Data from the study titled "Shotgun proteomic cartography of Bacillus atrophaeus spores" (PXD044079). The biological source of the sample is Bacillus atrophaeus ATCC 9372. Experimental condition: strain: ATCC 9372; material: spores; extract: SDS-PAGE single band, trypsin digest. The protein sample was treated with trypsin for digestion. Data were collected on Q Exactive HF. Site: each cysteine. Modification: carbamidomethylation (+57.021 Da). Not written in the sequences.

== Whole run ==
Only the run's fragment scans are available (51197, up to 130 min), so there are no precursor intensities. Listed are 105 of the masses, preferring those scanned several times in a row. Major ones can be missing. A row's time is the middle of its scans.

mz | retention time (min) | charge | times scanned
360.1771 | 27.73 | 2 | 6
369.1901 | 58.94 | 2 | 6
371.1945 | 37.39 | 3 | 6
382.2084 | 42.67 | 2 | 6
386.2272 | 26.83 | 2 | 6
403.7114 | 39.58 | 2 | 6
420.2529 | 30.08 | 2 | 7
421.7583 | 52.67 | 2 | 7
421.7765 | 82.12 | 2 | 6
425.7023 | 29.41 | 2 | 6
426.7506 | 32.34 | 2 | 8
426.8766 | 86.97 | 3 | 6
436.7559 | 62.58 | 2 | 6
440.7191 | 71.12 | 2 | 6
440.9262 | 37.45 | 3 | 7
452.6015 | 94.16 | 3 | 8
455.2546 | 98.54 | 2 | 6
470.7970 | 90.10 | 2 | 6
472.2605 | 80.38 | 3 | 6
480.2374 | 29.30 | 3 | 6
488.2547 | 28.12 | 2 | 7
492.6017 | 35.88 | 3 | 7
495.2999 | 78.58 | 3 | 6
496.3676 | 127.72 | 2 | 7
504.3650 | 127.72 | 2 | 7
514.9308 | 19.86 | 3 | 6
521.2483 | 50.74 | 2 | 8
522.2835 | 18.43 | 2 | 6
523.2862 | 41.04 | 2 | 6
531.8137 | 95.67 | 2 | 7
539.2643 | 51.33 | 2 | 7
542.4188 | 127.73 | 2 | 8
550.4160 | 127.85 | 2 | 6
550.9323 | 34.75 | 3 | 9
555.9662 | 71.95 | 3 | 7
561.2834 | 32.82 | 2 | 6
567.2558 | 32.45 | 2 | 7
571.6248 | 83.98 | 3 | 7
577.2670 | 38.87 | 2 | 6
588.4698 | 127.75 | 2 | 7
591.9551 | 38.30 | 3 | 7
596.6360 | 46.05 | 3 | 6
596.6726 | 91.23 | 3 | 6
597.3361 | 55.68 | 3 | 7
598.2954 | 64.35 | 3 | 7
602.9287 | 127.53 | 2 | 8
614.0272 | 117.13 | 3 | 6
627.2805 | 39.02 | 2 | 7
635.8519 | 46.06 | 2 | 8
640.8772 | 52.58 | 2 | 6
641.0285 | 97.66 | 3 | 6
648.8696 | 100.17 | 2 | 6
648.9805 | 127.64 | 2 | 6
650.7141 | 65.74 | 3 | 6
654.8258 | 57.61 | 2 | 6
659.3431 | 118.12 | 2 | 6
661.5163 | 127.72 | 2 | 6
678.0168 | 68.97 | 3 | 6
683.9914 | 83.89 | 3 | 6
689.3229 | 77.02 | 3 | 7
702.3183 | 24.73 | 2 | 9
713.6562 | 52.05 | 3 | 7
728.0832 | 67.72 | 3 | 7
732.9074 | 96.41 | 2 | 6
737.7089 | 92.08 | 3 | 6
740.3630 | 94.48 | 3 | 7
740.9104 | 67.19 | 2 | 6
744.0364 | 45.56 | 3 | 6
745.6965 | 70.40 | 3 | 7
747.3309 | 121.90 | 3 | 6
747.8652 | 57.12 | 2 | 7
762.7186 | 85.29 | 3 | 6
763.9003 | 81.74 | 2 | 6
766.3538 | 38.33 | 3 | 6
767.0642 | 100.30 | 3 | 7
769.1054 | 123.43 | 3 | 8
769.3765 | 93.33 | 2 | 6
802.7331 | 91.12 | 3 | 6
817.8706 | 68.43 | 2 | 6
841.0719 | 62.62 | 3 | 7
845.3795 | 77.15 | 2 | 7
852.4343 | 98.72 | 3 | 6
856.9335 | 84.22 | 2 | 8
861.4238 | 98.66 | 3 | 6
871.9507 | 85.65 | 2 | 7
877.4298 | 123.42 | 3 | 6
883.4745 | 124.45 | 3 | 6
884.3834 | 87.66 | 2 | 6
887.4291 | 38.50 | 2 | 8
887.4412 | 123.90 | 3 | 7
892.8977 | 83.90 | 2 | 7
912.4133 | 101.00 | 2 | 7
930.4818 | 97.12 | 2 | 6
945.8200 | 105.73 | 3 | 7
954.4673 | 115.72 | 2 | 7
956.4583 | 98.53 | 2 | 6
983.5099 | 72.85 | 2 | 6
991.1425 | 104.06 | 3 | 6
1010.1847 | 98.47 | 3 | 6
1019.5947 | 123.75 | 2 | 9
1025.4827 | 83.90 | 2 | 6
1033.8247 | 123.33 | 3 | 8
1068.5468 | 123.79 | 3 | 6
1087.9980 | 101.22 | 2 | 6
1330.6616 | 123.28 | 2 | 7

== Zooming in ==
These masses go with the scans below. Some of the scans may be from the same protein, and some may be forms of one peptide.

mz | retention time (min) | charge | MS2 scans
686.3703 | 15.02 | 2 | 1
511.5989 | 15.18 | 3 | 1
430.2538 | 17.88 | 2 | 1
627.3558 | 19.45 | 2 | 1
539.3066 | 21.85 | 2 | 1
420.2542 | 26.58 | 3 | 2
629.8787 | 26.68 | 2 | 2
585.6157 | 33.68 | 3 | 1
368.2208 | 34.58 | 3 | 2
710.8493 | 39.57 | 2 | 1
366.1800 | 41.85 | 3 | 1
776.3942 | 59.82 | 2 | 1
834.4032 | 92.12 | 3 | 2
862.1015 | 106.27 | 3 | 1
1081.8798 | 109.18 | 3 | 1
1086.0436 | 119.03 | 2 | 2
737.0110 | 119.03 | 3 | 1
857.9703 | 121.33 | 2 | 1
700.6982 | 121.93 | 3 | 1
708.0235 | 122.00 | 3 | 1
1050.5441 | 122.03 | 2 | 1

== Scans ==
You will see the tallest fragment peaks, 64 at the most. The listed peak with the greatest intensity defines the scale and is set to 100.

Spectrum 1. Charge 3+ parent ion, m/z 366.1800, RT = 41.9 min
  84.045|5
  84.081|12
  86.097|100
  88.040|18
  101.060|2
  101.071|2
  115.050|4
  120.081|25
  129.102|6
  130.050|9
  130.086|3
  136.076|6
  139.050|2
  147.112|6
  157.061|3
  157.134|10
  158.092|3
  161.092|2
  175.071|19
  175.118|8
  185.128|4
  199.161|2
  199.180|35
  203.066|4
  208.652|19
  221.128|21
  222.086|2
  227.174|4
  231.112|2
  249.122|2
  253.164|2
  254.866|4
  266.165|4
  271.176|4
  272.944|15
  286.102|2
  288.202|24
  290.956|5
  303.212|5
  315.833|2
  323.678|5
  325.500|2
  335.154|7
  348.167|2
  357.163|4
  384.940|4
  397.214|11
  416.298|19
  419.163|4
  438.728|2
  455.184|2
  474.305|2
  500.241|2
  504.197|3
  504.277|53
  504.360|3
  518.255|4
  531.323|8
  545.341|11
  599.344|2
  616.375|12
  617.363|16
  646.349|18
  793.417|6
Fragment ions: 147.112 (y1), 303.212 (y2), 416.298 (y3), 208.652 (y3^2+), 531.323 (y4), 266.165 (y4^2+), 646.349 (y5), 323.678 (y5^2+), 793.417 (y6), 397.214 (y6^2+), 203.066 (b2), 129.102 (y1-H2O), 130.086 (y1-NH3), 438.728 (y7-H2O^2+), 286.102 (b3-H2O), 88.040 (a1), 175.071 (a2), 221.128 (internal TF-CO), 231.112 (internal TF-H2O), 249.122 (internal TF), 500.241 (internal DDIR), 84.081 (immonium K-NH3), 86.097 (immonium L/I), 120.081 (immonium F)
Leading candidate: DSTFDDIRK [firm]

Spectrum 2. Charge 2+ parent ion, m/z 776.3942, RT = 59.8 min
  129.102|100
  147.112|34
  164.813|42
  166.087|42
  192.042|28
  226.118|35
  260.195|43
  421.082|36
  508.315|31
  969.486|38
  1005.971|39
Fragment ions: 147.112 (y1), 260.195 (y2), 508.315 (y4), 969.486 (y8), 129.102 (y1-H2O), 226.118 (b2-H2O)
Leading candidate: KDNPQFQGETFIK [good]

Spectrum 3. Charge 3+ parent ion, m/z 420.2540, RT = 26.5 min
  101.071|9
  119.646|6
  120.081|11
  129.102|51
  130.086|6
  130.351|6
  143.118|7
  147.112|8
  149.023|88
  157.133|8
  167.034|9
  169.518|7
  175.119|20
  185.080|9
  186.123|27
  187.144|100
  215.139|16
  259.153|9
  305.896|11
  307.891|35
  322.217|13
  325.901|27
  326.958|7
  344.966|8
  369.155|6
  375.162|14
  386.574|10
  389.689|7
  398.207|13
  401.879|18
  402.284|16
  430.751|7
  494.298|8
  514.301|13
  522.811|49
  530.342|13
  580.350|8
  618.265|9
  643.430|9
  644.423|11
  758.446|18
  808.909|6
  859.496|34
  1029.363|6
Fragment ions: 175.119 (y1), 402.284 (y3), 530.342 (y4), 643.430 (y5), 322.217 (y5^2+), 758.446 (y6), 859.496 (y7), 494.298 (y8^2+), 522.811 (y9^2+), 386.574 (y10^3+), 215.139 (b2), 514.301 (y9-NH3^2+), 187.144 (a2), 101.071 (immonium Q)
Leading candidate: TLGKTDLQVKR [firm]

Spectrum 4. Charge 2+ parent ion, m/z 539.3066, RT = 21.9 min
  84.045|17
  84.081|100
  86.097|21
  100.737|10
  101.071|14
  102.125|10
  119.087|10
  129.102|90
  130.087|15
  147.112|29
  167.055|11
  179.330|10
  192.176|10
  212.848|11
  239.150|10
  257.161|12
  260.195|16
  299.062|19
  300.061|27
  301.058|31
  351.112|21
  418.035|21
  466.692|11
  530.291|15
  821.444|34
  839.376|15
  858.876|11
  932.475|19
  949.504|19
Fragment ions: 147.112 (y1), 260.195 (y2), 821.444 (y7), 949.504 (y8), 257.161 (b2), 129.102 (y1-H2O), 130.087 (y1-NH3), 932.475 (y8-NH3), 239.150 (b2-H2O), 84.045 (immonium Q-NH3), 84.081 (immonium K-NH3), 86.097 (immonium L/I), 101.071 (immonium Q)
Leading candidate: KQGQFQTLK [firm]

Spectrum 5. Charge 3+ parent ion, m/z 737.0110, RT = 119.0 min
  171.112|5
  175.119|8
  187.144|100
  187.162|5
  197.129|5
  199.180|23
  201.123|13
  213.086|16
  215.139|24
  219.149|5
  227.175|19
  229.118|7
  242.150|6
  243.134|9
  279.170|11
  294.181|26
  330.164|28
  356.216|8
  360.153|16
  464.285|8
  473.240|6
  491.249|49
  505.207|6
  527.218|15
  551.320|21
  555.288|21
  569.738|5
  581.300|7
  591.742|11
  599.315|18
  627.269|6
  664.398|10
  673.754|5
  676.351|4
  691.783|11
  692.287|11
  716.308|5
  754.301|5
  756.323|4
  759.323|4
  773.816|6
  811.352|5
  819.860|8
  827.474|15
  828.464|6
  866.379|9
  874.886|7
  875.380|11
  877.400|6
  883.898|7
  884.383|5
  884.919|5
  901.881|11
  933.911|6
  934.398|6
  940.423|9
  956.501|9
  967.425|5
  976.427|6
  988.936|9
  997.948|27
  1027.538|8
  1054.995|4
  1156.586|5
Fragment ions: 294.181 (y2), 464.285 (y4), 551.320 (y5), 664.398 (y6), 827.474 (y7), 956.501 (y8), 1027.538 (y9), 1156.586 (y10), 819.860 (y14^2+), 883.898 (y15^2+), 940.423 (y16^2+), 997.948 (y17^2+), 215.139 (b2), 330.164 (b3), 811.352 (y14-NH3^2+), 874.886 (y15-H2O^2+), 875.380 (y15-NH3^2+), 988.936 (y17-H2O^2+), 197.129 (b2-H2O), 187.144 (a2), 171.112 (internal GI), 201.123 (internal IS), 229.118 (internal LD), 242.150 (internal IQ)
Leading candidate: TLDIQLTDDEAEYISGIFK with a calcium ion in place of two protons (+37.947 Da); the site is not settled [good]

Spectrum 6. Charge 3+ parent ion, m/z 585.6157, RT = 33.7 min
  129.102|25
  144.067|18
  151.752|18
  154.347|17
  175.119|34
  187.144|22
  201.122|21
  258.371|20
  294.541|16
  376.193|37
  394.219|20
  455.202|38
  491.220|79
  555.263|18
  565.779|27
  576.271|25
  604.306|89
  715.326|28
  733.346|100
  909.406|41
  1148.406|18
Fragment ions: 175.119 (y1), 376.193 (y3), 491.220 (y4), 604.306 (y5), 733.346 (y6), 394.219 (b4), 909.406 (b9), 455.202 (b9^2+), 576.271 (b11^2+)
Leading candidate: GAHKEVN[Deamidated]GDIELDNSR [good]

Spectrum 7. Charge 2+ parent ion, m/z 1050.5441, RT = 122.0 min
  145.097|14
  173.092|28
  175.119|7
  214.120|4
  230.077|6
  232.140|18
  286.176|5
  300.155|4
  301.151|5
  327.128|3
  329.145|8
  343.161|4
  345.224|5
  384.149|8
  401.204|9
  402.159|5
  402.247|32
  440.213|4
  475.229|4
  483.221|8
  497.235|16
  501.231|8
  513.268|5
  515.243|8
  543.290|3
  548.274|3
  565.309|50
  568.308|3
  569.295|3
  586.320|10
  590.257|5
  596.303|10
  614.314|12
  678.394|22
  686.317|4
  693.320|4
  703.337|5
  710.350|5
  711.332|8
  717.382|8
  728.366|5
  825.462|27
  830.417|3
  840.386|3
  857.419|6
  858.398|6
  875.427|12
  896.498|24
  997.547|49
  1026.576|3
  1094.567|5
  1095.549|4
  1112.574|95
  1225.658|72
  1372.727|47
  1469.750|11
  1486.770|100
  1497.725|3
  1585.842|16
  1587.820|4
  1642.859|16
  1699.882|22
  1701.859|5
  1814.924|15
Fragment ions: 175.119 (y1), 232.140 (y2), 345.224 (y3), 402.247 (y4), 565.309 (y5), 678.394 (y6), 825.462 (y7), 896.498 (y8), 997.547 (y9), 1112.574 (y10), 1225.658 (y11), 1372.727 (y12), 1486.770 (y13), 1585.842 (y14), 1642.859 (y15), 1699.882 (y16), 1814.924 (y17), 173.092 (b2), 286.176 (b3), 401.204 (b4), 515.243 (b6), 614.314 (b7), 875.427 (b9), 1094.567 (y10-H2O), 1095.549 (y10-NH3), 1469.750 (y13-NH3), 440.213 (b5-H2O), 497.235 (b6-H2O), 596.303 (b7-H2O), 710.350 (b8-H2O), 711.332 (b8-NH3), 857.419 (b9-H2O), 858.398 (b9-NH3), 145.097 (a2), 586.320 (a7), 214.120 (internal VN), 230.077 (internal DGG), 300.155 (internal ALD), 329.145 (internal DGGV), 343.161 (internal LDGG)
Leading candidate: TALDGGVNFIDTAFIYGLGR [firm]

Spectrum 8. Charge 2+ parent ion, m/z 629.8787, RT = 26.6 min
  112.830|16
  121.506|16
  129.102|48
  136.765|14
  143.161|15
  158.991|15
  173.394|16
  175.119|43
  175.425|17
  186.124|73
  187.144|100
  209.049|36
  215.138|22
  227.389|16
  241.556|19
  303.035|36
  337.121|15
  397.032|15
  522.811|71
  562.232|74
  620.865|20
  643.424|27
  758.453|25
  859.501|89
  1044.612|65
The same neutral mass as scan 3, at another charge and at about the same time. Shared peaks include scan 3's b2, y1, y5, y6, y7 and y9^2+.
Fragment ions: 175.119 (y1), 643.424 (y5), 758.453 (y6), 859.501 (y7), 1044.612 (y9), 522.811 (y9^2+), 215.138 (b2), 187.144 (a2), 620.865 (prec-H2O^2+), 186.124 (internal GK)
Leading candidate: TLGKTDLQVKR [firm]

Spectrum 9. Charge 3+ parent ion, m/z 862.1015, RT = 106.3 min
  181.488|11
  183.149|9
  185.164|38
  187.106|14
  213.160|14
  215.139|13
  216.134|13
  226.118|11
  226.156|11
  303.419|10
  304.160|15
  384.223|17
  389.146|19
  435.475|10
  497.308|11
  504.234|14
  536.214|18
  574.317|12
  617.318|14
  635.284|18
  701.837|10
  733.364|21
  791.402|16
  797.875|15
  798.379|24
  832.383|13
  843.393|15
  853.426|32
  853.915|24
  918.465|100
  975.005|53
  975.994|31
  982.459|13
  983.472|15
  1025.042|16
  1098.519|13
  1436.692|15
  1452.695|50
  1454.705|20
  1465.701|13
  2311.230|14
Fragment ions: 1098.519 (y9), 1452.695 (y12), 918.465 (y16^2+), 975.005 (y17^2+), 389.146 (b4), 536.214 (b5), 635.284 (b6), 384.223 (internal PASK)
Leading candidate: AAMDFVLPASKPKEDQSLGEFFR as its M+1 isotope [good]

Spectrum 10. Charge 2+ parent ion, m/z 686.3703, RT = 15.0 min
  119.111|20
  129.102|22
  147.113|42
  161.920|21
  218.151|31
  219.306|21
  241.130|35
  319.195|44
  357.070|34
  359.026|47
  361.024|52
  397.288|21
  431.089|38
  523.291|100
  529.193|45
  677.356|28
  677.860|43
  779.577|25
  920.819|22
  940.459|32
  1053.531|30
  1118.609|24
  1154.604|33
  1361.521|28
Fragment ions: 147.113 (y1), 218.151 (y2), 319.195 (y3), 940.459 (b9), 1053.531 (b10), 1154.604 (b11), 129.102 (y1-H2O), 241.130 (b2-NH3), 677.356 (prec-H2O^2+), 677.860 (prec-NH3^2+)
Leading candidate: TRPQGSGQQLTAK [good]

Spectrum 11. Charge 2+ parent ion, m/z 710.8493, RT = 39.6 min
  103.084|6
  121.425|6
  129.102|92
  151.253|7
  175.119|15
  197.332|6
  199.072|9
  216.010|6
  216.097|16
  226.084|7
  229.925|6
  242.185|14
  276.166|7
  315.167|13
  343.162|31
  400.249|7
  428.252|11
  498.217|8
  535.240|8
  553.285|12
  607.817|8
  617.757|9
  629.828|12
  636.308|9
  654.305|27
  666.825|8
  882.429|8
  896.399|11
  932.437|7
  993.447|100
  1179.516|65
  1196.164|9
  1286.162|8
Fragment ions: 175.119 (y1), 276.166 (y2), 636.308 (y5), 896.399 (y7), 993.447 (y8), 1179.516 (y10), 654.305 (y11^2+), 242.185 (b2), 428.252 (b4), 315.167 (internal KGE)
Leading candidate: IKGEPEMTCVTR [firm]

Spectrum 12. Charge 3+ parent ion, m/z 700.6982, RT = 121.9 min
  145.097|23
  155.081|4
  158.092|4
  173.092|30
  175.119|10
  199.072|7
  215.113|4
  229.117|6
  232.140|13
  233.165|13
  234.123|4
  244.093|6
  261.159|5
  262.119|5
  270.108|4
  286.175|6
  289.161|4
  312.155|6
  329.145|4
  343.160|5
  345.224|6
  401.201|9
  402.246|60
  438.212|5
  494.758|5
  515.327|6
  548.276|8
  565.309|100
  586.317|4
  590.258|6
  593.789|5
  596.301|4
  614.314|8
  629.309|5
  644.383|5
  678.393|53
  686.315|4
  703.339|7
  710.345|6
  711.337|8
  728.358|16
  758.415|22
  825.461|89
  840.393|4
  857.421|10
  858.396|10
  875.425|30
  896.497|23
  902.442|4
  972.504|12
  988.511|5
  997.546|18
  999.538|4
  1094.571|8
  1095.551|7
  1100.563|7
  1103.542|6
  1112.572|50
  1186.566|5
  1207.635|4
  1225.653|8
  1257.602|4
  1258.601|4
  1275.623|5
The same neutral mass as scan 7, in a different charge state and at about the same time. The peaks in common include that scan's y4, y5, y6, y7, y8, y9, y10 and y11.
Fragment ions: 175.119 (y1), 232.140 (y2), 345.224 (y3), 402.246 (y4), 565.309 (y5), 678.393 (y6), 825.461 (y7), 896.497 (y8), 997.546 (y9), 1112.572 (y10), 1225.653 (y11), 173.092 (b2), 286.175 (b3), 401.201 (b4), 614.314 (b7), 728.358 (b8), 875.425 (b9), 988.511 (b10), 1103.542 (b11), 1275.623 (b13), 158.092 (y1-NH3), 215.113 (y2-NH3), 1094.571 (y10-H2O), 1095.551 (y10-NH3), 1207.635 (y11-H2O), 155.081 (b2-H2O), 596.301 (b7-H2O), 710.345 (b8-H2O), 711.337 (b8-NH3), 857.421 (b9-H2O), 858.396 (b9-NH3), 1186.566 (b12-H2O), 1257.602 (b13-H2O), 1258.601 (b13-NH3), 145.097 (a2), 586.317 (a7), 229.117 (internal LD), 233.165 (internal FI-CO), 234.123 (internal NF-CO), 261.159 (internal FI), 262.119 (internal NF), 329.145 (internal DGGV), 343.160 (internal LDGG)
Leading candidate: TALDGGVNFIDTAFIYGLGR [firm]
Probable second peptide in the scan: GPVALSETFVQDVNEILNR (3+, m/z 701.04): 289.161 (y2), 515.327 (y4), 758.415 (y6), 972.504 (y8), 1100.563 (y9)

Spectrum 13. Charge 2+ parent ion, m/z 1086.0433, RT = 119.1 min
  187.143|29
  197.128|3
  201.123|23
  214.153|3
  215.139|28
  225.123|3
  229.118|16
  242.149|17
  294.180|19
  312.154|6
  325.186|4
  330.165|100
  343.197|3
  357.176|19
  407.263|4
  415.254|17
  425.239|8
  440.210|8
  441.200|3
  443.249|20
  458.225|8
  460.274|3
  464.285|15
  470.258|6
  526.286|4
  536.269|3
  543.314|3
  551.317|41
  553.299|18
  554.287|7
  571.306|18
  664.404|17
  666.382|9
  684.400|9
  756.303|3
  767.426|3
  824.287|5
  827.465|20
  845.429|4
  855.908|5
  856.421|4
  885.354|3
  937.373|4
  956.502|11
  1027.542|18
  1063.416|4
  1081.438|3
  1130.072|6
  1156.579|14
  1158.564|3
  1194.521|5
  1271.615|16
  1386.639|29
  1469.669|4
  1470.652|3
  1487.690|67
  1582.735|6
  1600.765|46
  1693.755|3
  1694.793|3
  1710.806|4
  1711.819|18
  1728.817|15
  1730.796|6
Against scan 5, this peptide measures about 37.94 Da lighter. Shared peaks include that scan's y2, y4, y5, y6, y7, y8, y9 and y10.
Fragment ions: 294.180 (y2), 407.263 (y3), 464.285 (y4), 551.317 (y5), 664.404 (y6), 827.465 (y7), 956.502 (y8), 1027.542 (y9), 1156.579 (y10), 1271.615 (y11), 1386.639 (y12), 1487.690 (y13), 1600.765 (y14), 1728.817 (y15), 215.139 (b2), 330.165 (b3), 443.249 (b4), 571.306 (b5), 1469.669 (y13-H2O), 1470.652 (y13-NH3), 1710.806 (y15-H2O), 855.908 (y15-H2O^2+), 197.128 (b2-H2O), 312.154 (b3-H2O), 425.239 (b4-H2O), 553.299 (b5-H2O), 666.382 (b6-H2O), 767.426 (b7-H2O), 187.143 (a2), 415.254 (a4), 543.314 (a5), 201.123 (internal IS), 214.153 (internal IQ-CO), 229.118 (internal LD), 242.149 (internal IQ), 325.186 (internal QLT-H2O), 343.197 (internal QLT), 357.176 (internal DIQ), 458.225 (internal QLTD), 470.258 (internal LDIQ)
Leading candidate: TLDIQLTDDEAEYISGIFK [firm]

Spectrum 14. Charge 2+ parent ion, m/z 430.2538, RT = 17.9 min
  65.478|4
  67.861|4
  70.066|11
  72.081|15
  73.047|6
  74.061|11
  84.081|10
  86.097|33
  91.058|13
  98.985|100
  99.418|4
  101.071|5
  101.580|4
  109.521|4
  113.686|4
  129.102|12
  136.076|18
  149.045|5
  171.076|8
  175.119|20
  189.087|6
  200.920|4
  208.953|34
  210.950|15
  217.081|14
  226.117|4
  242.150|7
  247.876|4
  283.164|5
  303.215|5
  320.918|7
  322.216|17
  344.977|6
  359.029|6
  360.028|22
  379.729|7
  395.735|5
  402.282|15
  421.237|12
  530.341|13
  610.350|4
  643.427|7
Compared with scan 3, this peptide measures about 399.25 Da lighter. Recurring here: that scan's y1, y3, y4, y5 and y5^2+.
Fragment ions: 175.119 (y1), 303.215 (y2), 402.282 (y3), 530.341 (y4), 643.427 (y5), 322.216 (y5^2+), 379.729 (y6^2+), 217.081 (b2), 74.061 (a1), 189.087 (a2), 72.081 (immonium V), 84.081 (immonium K-NH3), 86.097 (immonium L/I), 101.071 (immonium Q)
Leading candidate: TDLQVKR [firm]

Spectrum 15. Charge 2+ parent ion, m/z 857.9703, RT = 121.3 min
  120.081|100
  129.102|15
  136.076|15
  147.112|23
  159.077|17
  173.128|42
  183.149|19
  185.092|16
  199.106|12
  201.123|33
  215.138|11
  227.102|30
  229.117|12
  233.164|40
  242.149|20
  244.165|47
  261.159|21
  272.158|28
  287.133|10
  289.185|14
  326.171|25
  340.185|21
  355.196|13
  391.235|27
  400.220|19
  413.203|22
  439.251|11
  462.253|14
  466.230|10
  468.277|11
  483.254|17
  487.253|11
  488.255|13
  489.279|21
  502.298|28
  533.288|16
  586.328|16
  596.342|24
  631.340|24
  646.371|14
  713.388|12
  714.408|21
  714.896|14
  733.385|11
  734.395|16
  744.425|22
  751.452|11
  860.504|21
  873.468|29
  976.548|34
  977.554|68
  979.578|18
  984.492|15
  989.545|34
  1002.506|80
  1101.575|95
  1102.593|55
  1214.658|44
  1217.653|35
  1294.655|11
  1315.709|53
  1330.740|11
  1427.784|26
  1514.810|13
Fragment ions: 147.112 (y1), 502.298 (y4), 631.340 (y5), 744.425 (y6), 873.468 (y7), 1002.506 (y8), 1101.575 (y9), 1214.658 (y10), 1315.709 (y11), 159.077 (b2), 272.158 (b3), 400.220 (b4), 129.102 (y1-H2O), 984.492 (y8-H2O), 713.388 (y12-H2O^2+), 483.254 (b5-H2O), 596.342 (b6-H2O), 244.165 (a3)
Leading candidate: TGLQTLVEELENQLK [good]
Probable second peptide in the scan: TVSPLDIETIIASVEK (2+, m/z 857.98): 201.123 (b2), 462.253 (y4), 860.504 (y8), 989.545 (y9), 1217.653 (y11), 1330.740 (y12)

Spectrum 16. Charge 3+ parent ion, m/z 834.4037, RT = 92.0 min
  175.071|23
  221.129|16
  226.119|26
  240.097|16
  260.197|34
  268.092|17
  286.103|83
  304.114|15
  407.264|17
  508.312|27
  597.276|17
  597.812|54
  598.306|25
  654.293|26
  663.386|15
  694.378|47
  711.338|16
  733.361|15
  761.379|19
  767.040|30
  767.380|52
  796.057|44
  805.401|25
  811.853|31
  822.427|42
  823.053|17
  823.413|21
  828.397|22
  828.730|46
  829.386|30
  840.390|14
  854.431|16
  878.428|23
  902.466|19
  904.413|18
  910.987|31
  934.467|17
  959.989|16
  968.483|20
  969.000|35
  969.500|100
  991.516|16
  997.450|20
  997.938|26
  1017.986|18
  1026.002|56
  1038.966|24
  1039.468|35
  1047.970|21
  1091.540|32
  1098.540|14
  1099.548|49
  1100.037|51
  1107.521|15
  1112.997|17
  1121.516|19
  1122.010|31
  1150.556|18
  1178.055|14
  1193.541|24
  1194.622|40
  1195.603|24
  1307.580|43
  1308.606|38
Compared with scan 2, the neutral mass is about 949.42 Da heavier. Shared peaks include that scan's y2, y4 and y8.
Fragment ions: 260.197 (y2), 407.264 (y3), 508.312 (y4), 694.378 (y6), 822.427 (y7), 969.500 (y8), 1194.622 (y10), 597.812 (y10^2+), 854.431 (y14^2+), 910.987 (y15^2+), 968.483 (y16^2+), 1026.002 (y17^2+), 1099.548 (y18^2+), 796.057 (y20^3+), 304.114 (b3), 1193.541 (b10), 597.276 (b10^2+), 1307.580 (b11), 654.293 (b11^2+), 840.390 (b14^2+), 904.413 (b15^2+), 997.450 (b17^2+), 1047.970 (b18^2+), 1121.516 (b19^2+), 1178.055 (b20^2+), 805.401 (y7-NH3), 767.380 (y13-H2O^2+), 902.466 (y15-NH3^2+), 959.989 (y16-NH3^2+), 286.103 (b3-H2O), 1038.966 (b18-H2O^2+), 1039.468 (b18-NH3^2+), 1112.997 (b19-NH3^2+), 175.071 (a2), 828.397 (prec-H2O^3+), 828.730 (prec-NH3^3+), 226.119 (internal PQ), 1122.010 (b19^2+ iso1)
Leading candidate: DSTFDDIRKDNPQFQGETFIK [firm]

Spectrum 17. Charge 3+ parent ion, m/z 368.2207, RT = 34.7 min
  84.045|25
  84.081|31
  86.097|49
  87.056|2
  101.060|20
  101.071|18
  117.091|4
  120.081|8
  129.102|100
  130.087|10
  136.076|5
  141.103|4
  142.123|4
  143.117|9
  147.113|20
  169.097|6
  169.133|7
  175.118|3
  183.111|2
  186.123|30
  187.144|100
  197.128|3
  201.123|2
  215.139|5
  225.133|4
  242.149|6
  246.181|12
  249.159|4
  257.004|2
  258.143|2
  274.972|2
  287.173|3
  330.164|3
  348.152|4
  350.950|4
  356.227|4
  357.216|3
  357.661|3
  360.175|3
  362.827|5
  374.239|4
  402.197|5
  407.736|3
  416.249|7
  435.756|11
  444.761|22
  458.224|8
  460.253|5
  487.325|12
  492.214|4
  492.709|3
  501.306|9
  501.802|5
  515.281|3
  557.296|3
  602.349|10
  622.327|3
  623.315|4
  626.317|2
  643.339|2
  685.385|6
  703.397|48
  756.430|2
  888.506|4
Against scan 3, the neutral mass is about 156.10 Da lighter. Shared peaks include that scan's b2. Shifted by that mass: that scan's y3 to 246.181 (y2 here), y4 to 374.239 (y3 here), y5 to 487.325 (y4 here), y6 to 602.349 (y5 here), y7 to 703.397 (y6 here).
Fragment ions: 147.113 (y1), 246.181 (y2), 374.239 (y3), 487.325 (y4), 602.349 (y5), 703.397 (y6), 416.249 (y7^2+), 888.506 (y8), 444.761 (y8^2+), 215.139 (b2), 501.306 (b5), 129.102 (y1-H2O), 130.087 (y1-NH3), 356.227 (y3-H2O), 357.216 (y3-NH3), 685.385 (y6-H2O), 407.736 (y7-NH3^2+), 435.756 (y8-H2O^2+), 197.128 (b2-H2O), 242.149 (b5-H2O^2+), 187.144 (a2), 186.123 (internal GK), 287.173 (internal GKT), 330.164 (internal TDL), 402.197 (internal GKTD), 458.224 (internal TDLQ), 84.045 (immonium Q-NH3), 84.081 (immonium K-NH3), 86.097 (immonium L/I), 101.071 (immonium Q)
Leading candidate: TLGKTDLQVK [firm]

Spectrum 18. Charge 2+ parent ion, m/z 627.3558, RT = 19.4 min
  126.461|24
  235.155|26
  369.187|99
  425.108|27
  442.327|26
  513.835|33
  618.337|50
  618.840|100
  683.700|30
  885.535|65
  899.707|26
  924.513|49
Fragment ions: 885.535 (y7), 369.187 (b3), 618.840 (prec-NH3^2+)
Leading candidate: RPDQLKNNLR [tentative]

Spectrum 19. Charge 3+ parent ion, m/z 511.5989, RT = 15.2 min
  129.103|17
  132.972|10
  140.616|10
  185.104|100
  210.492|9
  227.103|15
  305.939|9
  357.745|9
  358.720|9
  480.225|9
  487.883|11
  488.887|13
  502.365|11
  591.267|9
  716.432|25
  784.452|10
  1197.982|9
Fragment ions: 716.432 (y7), 358.720 (y7^2+), 591.267 (b6), 129.103 (y1-H2O)
Leading candidate: GHNPGQPEPLSGSKK [tentative]

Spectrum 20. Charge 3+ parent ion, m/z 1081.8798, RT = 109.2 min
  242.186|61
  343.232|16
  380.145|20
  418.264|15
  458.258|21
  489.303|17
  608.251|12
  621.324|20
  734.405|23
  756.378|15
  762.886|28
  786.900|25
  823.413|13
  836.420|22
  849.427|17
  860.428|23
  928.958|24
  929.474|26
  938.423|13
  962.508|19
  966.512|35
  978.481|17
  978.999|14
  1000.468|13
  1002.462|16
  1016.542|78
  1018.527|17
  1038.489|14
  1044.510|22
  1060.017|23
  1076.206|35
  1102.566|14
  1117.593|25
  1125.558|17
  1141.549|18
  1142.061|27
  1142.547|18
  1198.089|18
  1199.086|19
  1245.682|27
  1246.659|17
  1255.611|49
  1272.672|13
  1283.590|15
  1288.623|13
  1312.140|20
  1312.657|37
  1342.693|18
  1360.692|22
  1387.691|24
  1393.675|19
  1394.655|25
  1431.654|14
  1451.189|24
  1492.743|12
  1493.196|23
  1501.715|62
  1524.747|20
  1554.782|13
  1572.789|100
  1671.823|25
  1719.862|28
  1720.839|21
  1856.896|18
Fragment ions: 418.264 (y4), 489.303 (y5), 1016.542 (y10), 1117.593 (y11), 1245.682 (y12), 1360.692 (y13), 1572.789 (y15), 786.900 (y15^2+), 1719.862 (y16), 860.428 (y16^2+), 1856.896 (y17), 928.958 (y17^2+), 978.481 (y18^2+), 1060.017 (y19^2+), 1141.549 (y20^2+), 1198.089 (y21^2+), 1255.611 (y22^2+), 1312.140 (y23^2+), 1393.675 (y24^2+), 1451.189 (y25^2+), 1501.715 (y26^2+), 242.186 (b2), 343.232 (b3), 458.258 (b4), 621.324 (b5), 734.405 (b6), 849.427 (b7), 962.508 (b8), 1125.558 (b9), 1288.623 (b10), 1387.691 (b11), 1524.747 (b12), 762.886 (b12^2+), 1671.823 (b13), 836.420 (b13^2+), 1492.743 (b26^2+), 1342.693 (y13-H2O), 1554.782 (y15-H2O), 1493.196 (y26-NH3^2+), 1076.206 (prec-NH3^3+), 380.145 (internal TDY)
Leading candidate: LKTDYIDLYYVHFPDDKTPMAEVAGTLK [firm]

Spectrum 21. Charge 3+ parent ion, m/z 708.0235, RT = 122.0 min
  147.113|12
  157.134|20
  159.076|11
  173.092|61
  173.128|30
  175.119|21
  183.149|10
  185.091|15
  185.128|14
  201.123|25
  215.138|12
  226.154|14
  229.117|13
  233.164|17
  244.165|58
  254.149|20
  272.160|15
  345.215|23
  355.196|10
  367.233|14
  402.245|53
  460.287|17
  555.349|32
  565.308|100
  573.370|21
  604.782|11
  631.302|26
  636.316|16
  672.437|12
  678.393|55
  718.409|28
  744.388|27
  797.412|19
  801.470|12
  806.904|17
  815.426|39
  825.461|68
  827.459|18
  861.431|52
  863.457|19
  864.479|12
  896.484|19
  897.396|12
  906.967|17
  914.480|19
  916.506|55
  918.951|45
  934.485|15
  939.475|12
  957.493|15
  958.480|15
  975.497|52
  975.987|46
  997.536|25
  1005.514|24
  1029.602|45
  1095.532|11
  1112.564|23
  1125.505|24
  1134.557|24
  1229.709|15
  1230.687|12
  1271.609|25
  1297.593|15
Compared with scan 7, the neutral mass is about 21.98 Da heavier. Recurring here: that scan's b2, y1, y4, y5, y6, y7, y8 and y9. Shifted by that mass: scan 7's y10 to 1134.557.
Fragment ions: 175.119 (y1), 402.245 (y4), 565.308 (y5), 678.393 (y6), 825.461 (y7), 896.484 (y8), 997.536 (y9), 1134.557 (y10), 861.431 (y16^2+), 918.951 (y17^2+), 975.497 (y18^2+), 173.092 (b2), 1125.505 (b11), 1297.593 (b13)
Leading candidate: TALDGGVNFIDTAFIYGLGR with a sodium ion in place of a proton (+21.982 Da); the site is not settled [good]

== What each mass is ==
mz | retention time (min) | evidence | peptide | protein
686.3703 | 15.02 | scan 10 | TRPQGSGQQLTAK | Coproporphyrinogen III oxidase (A0ABM5LUM5)
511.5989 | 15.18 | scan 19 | GHNPGQPEPLSGSKK (uncertain) | sspP, if the peptide is right
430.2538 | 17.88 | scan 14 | TDLQVKR | Ion channel associated enzyme (A0ABM5M4F4)
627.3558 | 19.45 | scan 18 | RPDQLKNNLR (uncertain) | Ion channel associated enzyme (A0ABM5M4F4), if the peptide is right
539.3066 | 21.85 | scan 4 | KQGQFQTLK | Coproporphyrinogen III oxidase (A0ABM5LUM5)
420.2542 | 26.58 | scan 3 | TLGKTDLQVKR | Ion channel associated enzyme (A0ABM5M4F4)
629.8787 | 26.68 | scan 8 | TLGKTDLQVKR | Ion channel associated enzyme (A0ABM5M4F4)
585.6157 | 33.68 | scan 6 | GAHKEVN[Deamidated]GDIELDNSR | Ion channel associated enzyme (A0ABM5M4F4)
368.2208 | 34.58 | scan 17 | TLGKTDLQVK | Ion channel associated enzyme (A0ABM5M4F4)
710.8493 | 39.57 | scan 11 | IKGEPEMTCVTR | Coproporphyrinogen III oxidase (A0ABM5LUM5)
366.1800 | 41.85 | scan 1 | DSTFDDIRK | Ion channel associated enzyme (A0ABM5M4F4)
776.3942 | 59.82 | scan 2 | KDNPQFQGETFIK | Ion channel associated enzyme (A0ABM5M4F4)
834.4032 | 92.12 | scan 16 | DSTFDDIRKDNPQFQGETFIK | Ion channel associated enzyme (A0ABM5M4F4)
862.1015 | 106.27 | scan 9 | AAMDFVLPASKPKEDQSLGEFFR as its M+1 isotope | Coproporphyrinogen III oxidase (A0ABM5LUM5)
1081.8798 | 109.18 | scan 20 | LKTDYIDLYYVHFPDDKTPMAEVAGTLK | Ion channel associated enzyme (A0ABM5M4F4)
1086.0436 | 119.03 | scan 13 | TLDIQLTDDEAEYISGIFK | Ion channel associated enzyme (A0ABM5M4F4)
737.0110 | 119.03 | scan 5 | TLDIQLTDDEAEYISGIFK, carrying a calcium ion in place of two protons (+37.947 Da) at an undetermined site | Ion channel associated enzyme (A0ABM5M4F4)
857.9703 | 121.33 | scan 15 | TGLQTLVEELENQLK | Coproporphyrinogen III oxidase (A0ABM5LUM5)
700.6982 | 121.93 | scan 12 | TALDGGVNFIDTAFIYGLGR | Ion channel associated enzyme (A0ABM5M4F4)
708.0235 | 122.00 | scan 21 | TALDGGVNFIDTAFIYGLGR plus a sodium ion in place of a proton (+21.982 Da), site not determined | Ion channel associated enzyme (A0ABM5M4F4)
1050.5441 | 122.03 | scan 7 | TALDGGVNFIDTAFIYGLGR | Ion channel associated enzyme (A0ABM5M4F4)

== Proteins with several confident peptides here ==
- Scans 1, 2, 3, 5, 6, 7, 8, 12, 13, 14, 16, 17, 20 and 21: 10 peptides of Ion channel associated enzyme (BATR1942_20010, A0ABM5M4F4). These scans cover residues 6-16, 44-63, 87-102, 116-143, 220-240 and 292-310 of its 310 residues. Scan 18 may belong here too.
- Scans 4, 9, 10, 11 and 15: 5 peptides of Coproporphyrinogen III oxidase (BATR1942_02695, A0ABM5LUM5). These scans cover residues 135-157, 210-246 and 397-408 of its 470 residues.